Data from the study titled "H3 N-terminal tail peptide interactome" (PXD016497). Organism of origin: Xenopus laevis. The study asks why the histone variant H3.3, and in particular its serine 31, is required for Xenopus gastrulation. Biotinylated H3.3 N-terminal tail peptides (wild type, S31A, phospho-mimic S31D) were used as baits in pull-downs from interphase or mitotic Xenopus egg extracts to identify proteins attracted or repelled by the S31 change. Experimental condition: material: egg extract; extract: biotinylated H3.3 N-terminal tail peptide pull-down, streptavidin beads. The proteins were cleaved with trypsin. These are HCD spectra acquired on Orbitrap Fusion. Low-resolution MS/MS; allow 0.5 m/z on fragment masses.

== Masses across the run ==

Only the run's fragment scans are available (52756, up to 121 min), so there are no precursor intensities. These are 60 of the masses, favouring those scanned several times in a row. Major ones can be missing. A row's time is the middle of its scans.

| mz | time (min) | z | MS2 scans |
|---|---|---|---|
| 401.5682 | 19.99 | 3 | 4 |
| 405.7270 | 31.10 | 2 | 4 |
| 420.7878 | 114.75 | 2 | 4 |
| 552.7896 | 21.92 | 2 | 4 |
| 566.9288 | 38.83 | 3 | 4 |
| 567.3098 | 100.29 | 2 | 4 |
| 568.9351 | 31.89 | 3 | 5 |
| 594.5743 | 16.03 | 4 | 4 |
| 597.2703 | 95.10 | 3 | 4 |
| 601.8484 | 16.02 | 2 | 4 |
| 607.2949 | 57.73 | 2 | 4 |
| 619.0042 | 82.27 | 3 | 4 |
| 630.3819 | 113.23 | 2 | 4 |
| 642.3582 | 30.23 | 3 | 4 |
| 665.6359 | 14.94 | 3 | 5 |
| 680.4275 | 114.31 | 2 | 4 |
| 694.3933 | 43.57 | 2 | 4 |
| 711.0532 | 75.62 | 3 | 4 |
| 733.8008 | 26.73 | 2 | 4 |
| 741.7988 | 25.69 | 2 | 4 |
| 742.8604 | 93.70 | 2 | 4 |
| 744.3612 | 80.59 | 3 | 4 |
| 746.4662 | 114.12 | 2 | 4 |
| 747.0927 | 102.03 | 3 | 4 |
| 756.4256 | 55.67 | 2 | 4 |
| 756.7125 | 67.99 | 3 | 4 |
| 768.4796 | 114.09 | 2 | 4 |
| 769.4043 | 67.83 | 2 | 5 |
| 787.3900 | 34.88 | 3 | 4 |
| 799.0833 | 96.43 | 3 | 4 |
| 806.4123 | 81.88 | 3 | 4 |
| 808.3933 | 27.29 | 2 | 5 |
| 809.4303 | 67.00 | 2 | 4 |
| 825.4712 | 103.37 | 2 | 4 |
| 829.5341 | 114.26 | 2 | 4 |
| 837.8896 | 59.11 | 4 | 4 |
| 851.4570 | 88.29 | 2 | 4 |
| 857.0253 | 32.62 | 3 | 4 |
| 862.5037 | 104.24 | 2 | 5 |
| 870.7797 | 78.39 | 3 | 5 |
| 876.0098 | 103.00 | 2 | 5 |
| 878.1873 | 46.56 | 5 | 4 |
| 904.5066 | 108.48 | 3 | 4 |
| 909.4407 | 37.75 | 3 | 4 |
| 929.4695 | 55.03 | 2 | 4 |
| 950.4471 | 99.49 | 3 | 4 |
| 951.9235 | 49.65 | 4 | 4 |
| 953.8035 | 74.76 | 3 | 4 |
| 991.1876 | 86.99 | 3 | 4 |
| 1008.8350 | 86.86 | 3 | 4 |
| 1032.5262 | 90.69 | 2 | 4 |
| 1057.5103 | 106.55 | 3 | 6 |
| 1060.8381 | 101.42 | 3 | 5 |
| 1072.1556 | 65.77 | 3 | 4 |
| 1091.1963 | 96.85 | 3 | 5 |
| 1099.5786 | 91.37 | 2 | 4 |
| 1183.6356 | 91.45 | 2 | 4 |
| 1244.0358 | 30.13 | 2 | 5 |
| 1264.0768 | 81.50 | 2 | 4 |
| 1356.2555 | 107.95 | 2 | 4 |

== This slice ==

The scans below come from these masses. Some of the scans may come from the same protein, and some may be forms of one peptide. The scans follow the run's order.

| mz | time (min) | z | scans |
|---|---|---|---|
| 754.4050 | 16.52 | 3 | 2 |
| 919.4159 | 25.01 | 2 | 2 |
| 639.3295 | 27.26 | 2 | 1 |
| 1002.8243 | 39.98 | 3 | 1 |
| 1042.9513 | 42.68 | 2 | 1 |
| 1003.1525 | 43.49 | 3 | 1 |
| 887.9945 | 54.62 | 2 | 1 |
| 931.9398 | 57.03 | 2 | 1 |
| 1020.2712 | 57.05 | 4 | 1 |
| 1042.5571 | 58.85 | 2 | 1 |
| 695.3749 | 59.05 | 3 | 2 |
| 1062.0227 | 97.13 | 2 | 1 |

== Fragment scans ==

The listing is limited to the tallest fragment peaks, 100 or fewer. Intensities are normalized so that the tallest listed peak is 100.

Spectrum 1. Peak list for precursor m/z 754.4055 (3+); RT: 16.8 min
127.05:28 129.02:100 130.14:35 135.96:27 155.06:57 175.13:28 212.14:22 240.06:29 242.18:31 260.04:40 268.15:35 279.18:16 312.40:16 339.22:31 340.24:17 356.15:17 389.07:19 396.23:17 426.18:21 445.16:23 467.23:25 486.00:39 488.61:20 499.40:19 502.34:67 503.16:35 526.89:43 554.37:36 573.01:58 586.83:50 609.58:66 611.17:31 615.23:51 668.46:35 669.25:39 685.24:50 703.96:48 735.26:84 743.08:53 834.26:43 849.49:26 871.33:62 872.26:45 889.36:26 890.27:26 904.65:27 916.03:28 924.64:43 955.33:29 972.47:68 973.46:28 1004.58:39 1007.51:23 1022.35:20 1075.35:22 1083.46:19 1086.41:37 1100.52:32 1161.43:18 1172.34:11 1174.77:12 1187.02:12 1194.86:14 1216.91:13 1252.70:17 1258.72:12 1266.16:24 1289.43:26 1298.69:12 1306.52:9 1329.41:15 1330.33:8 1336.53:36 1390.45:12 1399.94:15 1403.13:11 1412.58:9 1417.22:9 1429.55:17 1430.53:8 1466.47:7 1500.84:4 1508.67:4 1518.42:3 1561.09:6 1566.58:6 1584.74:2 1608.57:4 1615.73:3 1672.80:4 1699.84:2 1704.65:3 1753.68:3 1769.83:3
Labelled peaks: y2 +LK 260.04; y5 +INQ 615.23; y7 +QQ 871.33; y8 +T 972.47; y9 +Q 1100.52; y14 1429.55; b2 +GP 155.06; b3 +L 268.15; b4 +K 396.23; b8 735.26; b10 +PG 889.36; b10²⁺ 445.16; b12²⁺ +GG 502.34; b14 +GT 1161.43; b15 +Q 1289.43; b16 +T 1390.45; y1-H2O 129.02; y8-NH3 955.33; y9-NH3 1083.46; y14-NH3 1412.58; y15-H2O 1508.67; y16-NH3 1566.58; a2 127.05; a3 240.06; y7 isotope 872.26; y8 isotope 973.46; y14 isotope 1430.53
ID: GPLKPNAGPGGGGTQTQQINQLK
Chance of being right: 99%
Protein: a variant or close relative of ATP-dependent RNA helicase ddx6 (ddx6, P54824)

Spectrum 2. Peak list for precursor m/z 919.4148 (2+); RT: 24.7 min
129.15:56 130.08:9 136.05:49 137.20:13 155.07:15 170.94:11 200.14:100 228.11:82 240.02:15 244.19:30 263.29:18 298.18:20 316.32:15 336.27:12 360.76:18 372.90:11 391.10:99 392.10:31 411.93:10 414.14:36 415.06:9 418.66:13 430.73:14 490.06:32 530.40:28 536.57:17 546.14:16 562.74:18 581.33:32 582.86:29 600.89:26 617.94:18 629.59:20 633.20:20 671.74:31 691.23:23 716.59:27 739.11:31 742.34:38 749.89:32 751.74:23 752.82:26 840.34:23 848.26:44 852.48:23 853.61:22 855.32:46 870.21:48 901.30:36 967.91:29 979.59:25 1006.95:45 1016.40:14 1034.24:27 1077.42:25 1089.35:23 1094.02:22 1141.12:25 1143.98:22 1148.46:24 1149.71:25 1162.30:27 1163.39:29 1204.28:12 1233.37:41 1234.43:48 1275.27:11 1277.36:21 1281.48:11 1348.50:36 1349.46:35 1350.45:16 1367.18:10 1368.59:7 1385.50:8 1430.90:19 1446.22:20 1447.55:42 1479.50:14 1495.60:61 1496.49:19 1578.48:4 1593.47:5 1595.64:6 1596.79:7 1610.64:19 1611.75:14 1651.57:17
Labelled peaks: y2 +KP 244.19; y8 848.26; y10 +YH 1148.46; y11 +E 1277.36; y12 +A 1348.50; y13 +V 1447.55; y14 +Y 1610.64; b2 +NL 228.11; b3 +Y 391.10; b4 +V 490.06; b9 1077.42; b13 1479.50; y14-NH3 1593.47; a2 200.14; imm. Y 136.05; b3 isotope 392.10; y12 isotope 1349.46; y14 isotope 1611.75
ID: NLYVAEYHSESGEDKP
Chance of being right: 99%
Protein: ATP-dependent RNA helicase ddx6 (ddx6, P54824)

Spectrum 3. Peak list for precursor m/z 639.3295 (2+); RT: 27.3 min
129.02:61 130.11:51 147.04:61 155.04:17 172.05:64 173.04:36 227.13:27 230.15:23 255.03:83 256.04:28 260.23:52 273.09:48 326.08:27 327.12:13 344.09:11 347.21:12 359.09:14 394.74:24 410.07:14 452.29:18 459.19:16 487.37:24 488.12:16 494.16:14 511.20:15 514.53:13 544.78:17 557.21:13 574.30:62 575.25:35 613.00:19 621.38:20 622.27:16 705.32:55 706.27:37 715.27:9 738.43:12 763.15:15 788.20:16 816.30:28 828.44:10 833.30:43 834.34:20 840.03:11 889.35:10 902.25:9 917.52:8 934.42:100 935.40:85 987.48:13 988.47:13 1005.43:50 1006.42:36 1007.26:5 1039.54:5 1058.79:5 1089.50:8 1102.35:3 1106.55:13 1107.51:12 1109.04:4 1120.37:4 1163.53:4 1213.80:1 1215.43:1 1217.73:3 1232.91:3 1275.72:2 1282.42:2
Labelled peaks: y1 +K 147.04; y2 +L 260.23; y3 +V 359.09; y4 +Q 487.37; y5 +S 574.30; y6 +M 705.32; y7 +Q 833.30; y8 +T 934.42; y9 +A 1005.43; y10 +T 1106.55; b2 +GN 172.05; b3 +T 273.09; b4 +A 344.09; y1-H2O 129.02; y5-NH3 557.21; y9-H2O 987.48; y9-NH3 988.47; y9-H2O²⁺ 494.16; y10-NH3 1089.50; y10-H2O²⁺ 544.78; b2-NH3 155.04; b3-H2O 255.03; b4-H2O 326.08; b9-NH3 902.25; y7 isotope 834.34; y9 isotope 1006.42
ID: GNTATQMSQVLK
Chance of being right: 99%
Protein: Leukocyte elastase inhibitor (serpinb6.L, Q7SYX2)

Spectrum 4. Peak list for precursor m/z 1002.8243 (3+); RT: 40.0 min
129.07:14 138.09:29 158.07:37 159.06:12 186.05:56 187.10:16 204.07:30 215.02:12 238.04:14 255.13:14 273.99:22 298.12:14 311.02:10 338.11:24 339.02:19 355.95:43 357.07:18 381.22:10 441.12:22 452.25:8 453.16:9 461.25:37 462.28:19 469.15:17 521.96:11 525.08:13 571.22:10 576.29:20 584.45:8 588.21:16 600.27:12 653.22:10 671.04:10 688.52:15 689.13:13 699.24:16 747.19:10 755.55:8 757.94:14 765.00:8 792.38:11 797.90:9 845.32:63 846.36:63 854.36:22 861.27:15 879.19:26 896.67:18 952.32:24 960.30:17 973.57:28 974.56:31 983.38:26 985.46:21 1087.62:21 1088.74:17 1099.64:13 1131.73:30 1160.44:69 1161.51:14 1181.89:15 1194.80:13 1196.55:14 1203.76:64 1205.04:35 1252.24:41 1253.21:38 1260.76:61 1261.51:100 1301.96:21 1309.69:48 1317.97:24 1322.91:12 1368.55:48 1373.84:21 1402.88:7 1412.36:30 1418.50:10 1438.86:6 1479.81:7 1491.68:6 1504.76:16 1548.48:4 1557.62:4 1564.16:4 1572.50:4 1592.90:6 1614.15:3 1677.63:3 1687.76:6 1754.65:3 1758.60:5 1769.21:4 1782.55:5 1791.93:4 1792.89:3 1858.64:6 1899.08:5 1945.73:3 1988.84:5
Labelled peaks: y2²⁺ +KK 138.09; y3 +W 461.25; y4 +D 576.29; y7 +PGD 845.32; y8 +K 973.57; y10²⁺ +II 600.27; y12 +SS 1373.84; y13 +M 1504.76; y20²⁺ 1131.73; y21²⁺ +G 1160.44; y22²⁺ +S 1203.76; y23²⁺ +N 1260.76; b2 +NA 186.05; b7 688.52; b17²⁺ 861.27; y1-H2O 129.07; y22-H2O²⁺ 1194.80; b3-H2O 255.13; b5-H2O 469.15; b14-H2O²⁺ 699.24; a2 158.07; b10 or y17²⁺ 960.30
ID: NASTINSGSQQQAQSMSSIIKPGDDWKK
Chance of being right: 99%
Protein: ATP-dependent RNA helicase ddx6 (ddx6, P54824)

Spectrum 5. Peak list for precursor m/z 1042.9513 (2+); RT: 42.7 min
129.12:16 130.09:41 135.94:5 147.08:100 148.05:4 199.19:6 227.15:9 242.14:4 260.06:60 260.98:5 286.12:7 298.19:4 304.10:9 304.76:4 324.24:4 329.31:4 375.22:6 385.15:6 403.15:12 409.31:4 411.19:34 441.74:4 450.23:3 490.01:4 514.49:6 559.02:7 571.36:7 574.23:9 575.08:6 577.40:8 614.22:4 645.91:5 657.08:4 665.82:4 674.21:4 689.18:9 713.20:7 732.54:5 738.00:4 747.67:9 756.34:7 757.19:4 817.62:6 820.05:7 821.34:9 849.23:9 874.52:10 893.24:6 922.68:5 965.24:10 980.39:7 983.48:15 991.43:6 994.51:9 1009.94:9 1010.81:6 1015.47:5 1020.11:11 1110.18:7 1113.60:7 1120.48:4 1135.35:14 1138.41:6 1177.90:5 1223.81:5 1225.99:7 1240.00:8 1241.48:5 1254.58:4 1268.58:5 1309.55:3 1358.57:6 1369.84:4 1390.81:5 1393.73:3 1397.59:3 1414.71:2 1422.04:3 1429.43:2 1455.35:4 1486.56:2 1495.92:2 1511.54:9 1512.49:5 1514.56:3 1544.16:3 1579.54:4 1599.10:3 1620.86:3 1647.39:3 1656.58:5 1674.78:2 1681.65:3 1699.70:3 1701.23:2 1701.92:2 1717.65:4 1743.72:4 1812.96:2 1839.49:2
Labelled peaks: y1 +K 147.08; y2 +L 260.06; y3 +C(+47.98) 411.19; y4 +Y 574.23; y5 +D 689.18; y7 +FE 965.24; b3 +TSD 304.10; b4 +V 403.15; b10 991.43; b11 +E 1120.48; b14 +FED 1511.54; b15 +Y 1674.78; y1-H2O 129.12; y1-NH3 130.09; y2-H2O 242.14; y17-H2O²⁺ 983.48; b3-H2O 286.12; b4-H2O 385.15; b7-H2O 674.21; b15-H2O 1656.58; a4 375.22; b14 isotope 1512.49
ID: TSDVTSTKGNEFEDYC(+47.98)LK
Chance of being right: 90%
Protein: ATP-dependent RNA helicase ddx6 (ddx6, P54824)

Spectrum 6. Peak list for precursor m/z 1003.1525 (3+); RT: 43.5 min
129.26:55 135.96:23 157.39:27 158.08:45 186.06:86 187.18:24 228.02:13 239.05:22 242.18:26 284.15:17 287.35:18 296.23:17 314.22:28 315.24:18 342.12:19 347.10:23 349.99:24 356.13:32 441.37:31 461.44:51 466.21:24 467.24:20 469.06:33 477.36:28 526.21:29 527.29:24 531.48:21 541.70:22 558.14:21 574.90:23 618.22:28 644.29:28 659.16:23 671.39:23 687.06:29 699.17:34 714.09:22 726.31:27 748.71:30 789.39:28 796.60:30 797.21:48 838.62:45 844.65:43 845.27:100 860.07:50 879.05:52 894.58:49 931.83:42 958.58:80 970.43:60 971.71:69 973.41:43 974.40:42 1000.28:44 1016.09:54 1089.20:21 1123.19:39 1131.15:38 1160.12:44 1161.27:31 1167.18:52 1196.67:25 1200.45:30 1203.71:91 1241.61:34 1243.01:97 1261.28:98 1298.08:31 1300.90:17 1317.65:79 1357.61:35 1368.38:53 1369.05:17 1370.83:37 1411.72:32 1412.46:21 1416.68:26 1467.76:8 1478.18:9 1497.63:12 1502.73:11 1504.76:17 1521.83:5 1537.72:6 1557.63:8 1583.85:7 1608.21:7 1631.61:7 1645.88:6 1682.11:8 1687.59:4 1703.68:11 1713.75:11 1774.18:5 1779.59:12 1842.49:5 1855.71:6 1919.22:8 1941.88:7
Compared with scan 4, the neutral mass is about 0.98 Da heavier. Shared peaks include scan 4's b2, y3, y7, y8, y13, y21²⁺ and y22²⁺.
Labelled peaks: y3 +WKK 461.44; y7 845.27; y8 +K 973.41; y13 1504.76; y14²⁺ +S 796.60; y14³⁺ 531.48; y21²⁺ 1160.12; y22²⁺ +S 1203.71; y23²⁺ +N(+0.98) 1261.28; y24²⁺ +I 1317.65; y24³⁺ 879.05; y25²⁺ +T 1368.38; y26²⁺ +S 1411.72; b2 +NA 186.06; b11 1089.20; b14 +QAQ 1416.68; y4-H2O 558.14; b4-H2O 356.13; b7-H2O 671.39; b12-NH3 1200.45; b17-H2O 1703.68; a2 158.08
ID: NASTIN(+0.98)SGSQQQAQSMSSIIKPGDDWKK
Chance of being right: 85%
Other candidates: NASTINSGSQQ(+0.98)QAQSMSSIIKPGDDWKK [5%]
The doubt is over which residue is modified.
Protein: ATP-dependent RNA helicase ddx6 (ddx6, P54824)

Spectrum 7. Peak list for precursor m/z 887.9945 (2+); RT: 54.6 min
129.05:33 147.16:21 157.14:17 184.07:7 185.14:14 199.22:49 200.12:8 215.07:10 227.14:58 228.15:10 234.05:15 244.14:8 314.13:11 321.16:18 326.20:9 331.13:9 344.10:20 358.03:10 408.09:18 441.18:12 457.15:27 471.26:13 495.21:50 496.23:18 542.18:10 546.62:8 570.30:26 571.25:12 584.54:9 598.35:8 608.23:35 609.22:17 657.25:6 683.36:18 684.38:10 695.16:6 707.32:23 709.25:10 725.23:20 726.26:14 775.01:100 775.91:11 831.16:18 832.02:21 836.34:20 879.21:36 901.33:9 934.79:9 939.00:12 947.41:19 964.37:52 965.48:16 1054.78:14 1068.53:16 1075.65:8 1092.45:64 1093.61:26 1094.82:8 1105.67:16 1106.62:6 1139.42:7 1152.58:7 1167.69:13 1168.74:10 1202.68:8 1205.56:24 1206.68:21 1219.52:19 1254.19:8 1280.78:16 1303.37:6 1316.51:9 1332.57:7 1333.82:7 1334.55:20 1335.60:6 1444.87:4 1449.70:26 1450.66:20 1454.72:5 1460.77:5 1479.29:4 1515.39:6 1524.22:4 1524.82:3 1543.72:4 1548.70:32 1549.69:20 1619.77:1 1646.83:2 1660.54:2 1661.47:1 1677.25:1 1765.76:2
Labelled peaks: y1 +K 147.16; y2 +S 234.05; y3 +S 321.16; y4 +S 408.09; y5 +S 495.21; y6 +I 608.23; y7 +V 707.32; y8 +E 836.34; y9 +Q 964.37; y10 +K 1092.45; y10²⁺ 546.62; y11 +L 1205.56; y12 +E 1334.55; y13 +D 1449.70; y13²⁺ 725.23; y14 +V 1548.70; y14²⁺ 775.01; b2 +II 227.14; b3 +V 326.20; b4 +D 441.18; b5 +E 570.30; b6 +L 683.36; b9 +KQE 1068.53; b10 +V 1167.69; b11 +I 1280.78; b13 +SS 1454.72; y1-H2O 129.05; y9-NH3 947.41; b14-NH3 1524.82; a2 199.22; a5 542.18; precursor-H2O²⁺ 879.21; y5 isotope 496.23; b5 isotope 571.25; y6 isotope 609.22; b6 isotope 684.38; y9 isotope 965.48; y10 isotope 1093.61; b10 isotope 1168.74; y11 isotope 1206.68; y12 isotope 1335.60; y13 isotope 1450.66; y14 isotope 1549.69
ID: IIVDELKQEVISSSSK
Chance of being right: 99%
Protein: Small ribosomal subunit protein RACK1 (rack1.L, Q8AVP6)

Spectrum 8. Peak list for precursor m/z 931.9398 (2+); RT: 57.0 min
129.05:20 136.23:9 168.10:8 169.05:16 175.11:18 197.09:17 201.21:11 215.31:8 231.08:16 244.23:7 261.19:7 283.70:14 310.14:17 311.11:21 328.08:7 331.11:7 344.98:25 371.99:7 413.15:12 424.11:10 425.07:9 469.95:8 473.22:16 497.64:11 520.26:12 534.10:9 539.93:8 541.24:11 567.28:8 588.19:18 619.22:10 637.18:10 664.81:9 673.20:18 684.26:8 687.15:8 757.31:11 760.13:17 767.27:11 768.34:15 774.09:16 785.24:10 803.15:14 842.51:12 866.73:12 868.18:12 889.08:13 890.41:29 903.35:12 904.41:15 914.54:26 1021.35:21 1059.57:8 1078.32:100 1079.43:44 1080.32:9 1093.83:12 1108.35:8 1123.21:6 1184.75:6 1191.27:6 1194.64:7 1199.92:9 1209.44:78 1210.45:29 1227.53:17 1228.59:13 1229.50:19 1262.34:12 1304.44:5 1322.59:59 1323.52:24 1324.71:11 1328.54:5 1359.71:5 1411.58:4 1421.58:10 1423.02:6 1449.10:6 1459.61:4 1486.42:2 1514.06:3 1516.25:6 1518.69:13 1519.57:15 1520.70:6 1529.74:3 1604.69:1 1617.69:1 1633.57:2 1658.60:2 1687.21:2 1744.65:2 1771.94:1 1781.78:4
Labelled peaks: y1 +R 175.11; y4 +GQL 473.22; y5 +N(+0.98) 588.19; y7 +SQ 803.15; y8 +S 890.41; y9 +M 1021.35; y10 +G 1078.32; y10²⁺ 539.93; y11 +M 1209.44; y12 +L 1322.59; y13 +V 1421.58; y14 +P 1518.69; y14²⁺ 760.13; b2 +TE 231.08; b3 +N 344.98; b5 +PV 541.24; b7 +LM 785.24; b8 +G 842.51; y11-H2O 1191.27; y12-H2O 1304.44; y16-NH3 1744.65; b3-NH3 328.08; b4-H2O 424.11; b6-NH3 637.18; b7-H2O 767.27; b7-NH3 768.34; a7 757.31; y10 isotope 1079.43; y11 isotope 1210.45; y12 isotope 1323.52
ID: TENPVLMGMSSQN(+0.98)GQLR
Chance of being right: 98%
Protein: ATP-dependent RNA helicase ddx6 (ddx6, P54824)

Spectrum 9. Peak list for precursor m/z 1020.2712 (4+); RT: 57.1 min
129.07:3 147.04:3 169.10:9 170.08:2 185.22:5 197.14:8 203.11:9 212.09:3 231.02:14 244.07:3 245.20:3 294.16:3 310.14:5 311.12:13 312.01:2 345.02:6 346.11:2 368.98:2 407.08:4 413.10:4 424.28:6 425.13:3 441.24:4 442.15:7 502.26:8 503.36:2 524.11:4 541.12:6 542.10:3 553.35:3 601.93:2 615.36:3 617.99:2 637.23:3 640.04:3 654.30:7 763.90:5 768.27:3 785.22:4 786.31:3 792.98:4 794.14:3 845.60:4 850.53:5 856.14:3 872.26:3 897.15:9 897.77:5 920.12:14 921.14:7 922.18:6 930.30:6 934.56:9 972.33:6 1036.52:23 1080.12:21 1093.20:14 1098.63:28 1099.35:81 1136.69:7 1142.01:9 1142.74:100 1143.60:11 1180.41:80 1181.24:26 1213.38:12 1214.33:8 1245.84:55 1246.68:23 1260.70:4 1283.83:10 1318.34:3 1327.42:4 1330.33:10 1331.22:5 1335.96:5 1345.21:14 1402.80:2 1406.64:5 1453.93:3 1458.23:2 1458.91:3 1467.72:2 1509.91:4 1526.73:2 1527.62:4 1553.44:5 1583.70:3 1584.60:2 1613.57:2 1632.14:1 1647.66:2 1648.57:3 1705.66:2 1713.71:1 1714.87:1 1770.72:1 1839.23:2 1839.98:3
Labelled peaks: y1 +K 147.04; y4 +NQL 502.26; y5 +I 615.36; y15 1526.73; y15²⁺ 763.90; y16 +G 1583.70; y19²⁺ +PSA 920.12; y27²⁺ 1345.21; y27³⁺ 897.15; y33³⁺ 1098.63; y34³⁺ +M 1142.01; b2 +TE 231.02; b3 +N 345.02; b4 +P 442.15; b5 +V 541.12; b6 +L 654.30; b7 +M 785.22; y1-H2O 129.07; y22-H2O²⁺ 1080.12; b6-NH3 637.23; b7-NH3 768.27; a2 203.11; y4 isotope 503.36; y16 isotope 1584.60
ID: TENPVLMGMSSQNGQLRGPLKPSAGPGGGGTQTQQINQLK via the M+1 peak
Chance of being right: 80%
Other candidates: anything else [20%]
Protein: ATP-dependent RNA helicase ddx6 (ddx6, P54824), if the peptide is right

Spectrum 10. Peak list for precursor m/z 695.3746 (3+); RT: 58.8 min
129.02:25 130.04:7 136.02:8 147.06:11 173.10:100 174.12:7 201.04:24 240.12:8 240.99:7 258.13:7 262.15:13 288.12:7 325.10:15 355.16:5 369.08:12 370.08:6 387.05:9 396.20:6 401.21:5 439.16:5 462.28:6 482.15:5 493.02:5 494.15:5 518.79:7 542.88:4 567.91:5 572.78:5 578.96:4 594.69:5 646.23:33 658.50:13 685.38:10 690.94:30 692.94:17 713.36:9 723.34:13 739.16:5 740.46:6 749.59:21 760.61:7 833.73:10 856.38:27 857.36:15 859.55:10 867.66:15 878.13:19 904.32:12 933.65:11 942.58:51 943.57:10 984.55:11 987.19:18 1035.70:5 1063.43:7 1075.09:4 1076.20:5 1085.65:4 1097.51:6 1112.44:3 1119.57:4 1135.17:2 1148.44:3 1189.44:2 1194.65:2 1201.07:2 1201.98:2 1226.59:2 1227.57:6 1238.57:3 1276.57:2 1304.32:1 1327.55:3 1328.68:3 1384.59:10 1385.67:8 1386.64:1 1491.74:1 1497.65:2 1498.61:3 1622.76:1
Labelled peaks: y1 +K 147.06; y2 +D 262.15; y6 646.23; y8 +PI 856.38; y9 +K 984.55; y10 +I 1097.51; y11 +E 1226.59; y12 +T 1327.55; y13 +G 1384.59; y13²⁺ 692.94; y14 +L 1497.65; y14²⁺ 749.59; y16²⁺ +EQ 878.13; y17²⁺ +E 942.58; b2 +SI 201.04; b15 1622.76; y1-H2O 129.02; y17-H2O²⁺ 933.65; a2 173.10; y8 isotope 857.36; y12 isotope 1328.68; y13 isotope 1385.67
ID: SIEEQLGTEIKPIPSSIDK
Chance of being right: 99%
Protein: ATP-dependent RNA helicase ddx6 (ddx6, P54824)

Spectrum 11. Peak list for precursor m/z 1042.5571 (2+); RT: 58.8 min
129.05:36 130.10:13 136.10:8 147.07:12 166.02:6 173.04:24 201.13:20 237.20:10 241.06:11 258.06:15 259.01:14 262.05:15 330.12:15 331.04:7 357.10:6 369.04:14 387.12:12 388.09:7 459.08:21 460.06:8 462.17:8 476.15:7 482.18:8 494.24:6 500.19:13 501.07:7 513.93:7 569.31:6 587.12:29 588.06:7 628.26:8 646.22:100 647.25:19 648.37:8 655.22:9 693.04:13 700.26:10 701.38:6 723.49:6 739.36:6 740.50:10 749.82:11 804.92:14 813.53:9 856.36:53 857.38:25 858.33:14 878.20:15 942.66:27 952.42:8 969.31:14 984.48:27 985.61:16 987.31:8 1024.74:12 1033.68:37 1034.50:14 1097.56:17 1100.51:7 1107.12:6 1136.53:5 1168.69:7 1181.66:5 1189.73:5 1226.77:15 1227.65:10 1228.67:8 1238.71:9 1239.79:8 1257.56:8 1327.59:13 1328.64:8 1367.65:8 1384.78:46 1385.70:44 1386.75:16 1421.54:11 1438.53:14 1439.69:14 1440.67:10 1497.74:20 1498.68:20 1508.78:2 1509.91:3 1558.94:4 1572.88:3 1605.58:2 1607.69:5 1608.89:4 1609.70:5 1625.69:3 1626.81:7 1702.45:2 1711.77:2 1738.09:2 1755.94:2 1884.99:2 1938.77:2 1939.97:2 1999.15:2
Same neutral mass as scan 10, at another charge and at about the same time. Recurring here: that scan's y11, y12, y13, y13²⁺, y14, y14²⁺, y16²⁺ and y17²⁺.
Labelled peaks: y1 +K 147.07; y2 +D 262.05; y4 +SI 462.17; y6 +PS 646.22; y8 +PI 856.36; y9 +K 984.48; y10 +I 1097.56; y11 +E 1226.77; y12 +T 1327.59; y13 +G 1384.78; y13²⁺ 693.04; y14 +L 1497.74; y14²⁺ 749.82; y15 +Q 1625.69; y15²⁺ 813.53; y16²⁺ +E 878.20; y17²⁺ +E 942.66; b2 +SI 201.13; b3 +E 330.12; b4 +E 459.08; b5 +Q 587.12; b6 +L 700.26; b8 +GT 858.33; b9 +E 987.31; b10 +I 1100.51; y1-H2O 129.05; y3-H2O 357.10; y6-H2O 628.26; y13-NH3 1367.65; y14-H2O²⁺ 740.50; y15-H2O 1607.69; b5-H2O 569.31; b7-H2O 739.36; a2 173.04; precursor-H2O²⁺ 1033.68; b4 isotope 460.06; b5 isotope 588.06; y6 isotope 647.25; y8 isotope 857.38; y9 isotope 985.61; y11 isotope 1227.65; y12 isotope 1328.64; y13 isotope 1385.70; y14 isotope 1498.68
ID: SIEEQLGTEIKPIPSSIDK
Chance of being right: 99%
Protein: ATP-dependent RNA helicase ddx6 (ddx6, P54824)

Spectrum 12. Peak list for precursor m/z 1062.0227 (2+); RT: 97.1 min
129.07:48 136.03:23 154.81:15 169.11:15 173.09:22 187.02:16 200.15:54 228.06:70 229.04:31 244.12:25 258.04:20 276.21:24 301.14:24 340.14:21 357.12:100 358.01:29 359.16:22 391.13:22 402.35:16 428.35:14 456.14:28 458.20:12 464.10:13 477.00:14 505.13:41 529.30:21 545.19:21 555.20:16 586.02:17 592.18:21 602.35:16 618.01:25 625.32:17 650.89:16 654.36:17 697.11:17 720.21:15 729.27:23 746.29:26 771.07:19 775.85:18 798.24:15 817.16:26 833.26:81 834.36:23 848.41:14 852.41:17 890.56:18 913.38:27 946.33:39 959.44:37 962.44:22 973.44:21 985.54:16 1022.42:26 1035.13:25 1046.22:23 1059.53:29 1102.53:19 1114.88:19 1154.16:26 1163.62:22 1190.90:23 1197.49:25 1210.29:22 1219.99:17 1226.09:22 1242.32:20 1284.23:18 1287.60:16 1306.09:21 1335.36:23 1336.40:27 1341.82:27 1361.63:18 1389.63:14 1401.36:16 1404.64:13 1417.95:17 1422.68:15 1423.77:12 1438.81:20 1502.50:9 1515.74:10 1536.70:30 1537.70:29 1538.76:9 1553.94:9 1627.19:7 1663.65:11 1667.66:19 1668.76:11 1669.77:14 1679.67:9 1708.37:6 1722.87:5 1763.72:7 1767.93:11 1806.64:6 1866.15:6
Labelled peaks: y2 +EK 276.21; y3 +D 391.13; y4 +N 505.13; y6 +QI 746.29; y7 +S 833.26; y8 +L 946.33; y9 +L 1059.53; y12 +SFE 1422.68; y13 +N 1536.70; y14 +M 1667.66; b2 +NI 228.06; b3 +E 357.12; b4 +V 456.14; y1-H2O 129.07; y2-H2O 258.04; y6-NH3 729.27; y12-H2O 1404.64; b3-NH3 340.14; a2 200.15; b3 isotope 358.01; y12 isotope 1423.77; y13 isotope 1537.70; y14 isotope 1668.76
ID: NIEVMNSFELLSQINDEK
Chance of being right: 99%
Protein: COP9 signalosome complex subunit 6 (cops6, Q6NUC2)

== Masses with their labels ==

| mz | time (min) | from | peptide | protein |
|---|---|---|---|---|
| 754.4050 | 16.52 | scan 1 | GPLKPNAGPGGGGTQTQQINQLK | a variant or close relative of ddx6 |
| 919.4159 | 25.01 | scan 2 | NLYVAEYHSESGEDKP | ddx6 |
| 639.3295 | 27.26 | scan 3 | GNTATQMSQVLK | serpinb6.L |
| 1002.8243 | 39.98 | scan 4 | NASTINSGSQQQAQSMSSIIKPGDDWKK | ddx6 |
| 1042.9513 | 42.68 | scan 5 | TSDVTSTKGNEFEDYC(+47.98)LK | ddx6 |
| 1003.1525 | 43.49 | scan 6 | NASTIN(+0.98)SGSQQQAQSMSSIIKPGDDWKK (site uncertain) | ddx6 |
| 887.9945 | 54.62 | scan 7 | IIVDELKQEVISSSSK | rack1.L |
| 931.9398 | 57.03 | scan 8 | TENPVLMGMSSQN(+0.98)GQLR | ddx6 |
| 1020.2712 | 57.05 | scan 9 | TENPVLMGMSSQNGQLRGPLKPSAGPGGGGTQTQQINQLK via the M+1 peak (uncertain) | ddx6, if the peptide is right |
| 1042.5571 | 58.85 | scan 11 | SIEEQLGTEIKPIPSSIDK | ddx6 |
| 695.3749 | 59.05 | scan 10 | SIEEQLGTEIKPIPSSIDK | ddx6 |
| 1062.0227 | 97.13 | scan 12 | NIEVMNSFELLSQINDEK | cops6 |

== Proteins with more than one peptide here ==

- Scans 1, 2, 4, 5, 6, 8, 10 and 11: 6 peptides of ATP-dependent RNA helicase ddx6 (ddx6, P54824) or of its close relatives. Scan 9 may belong here too.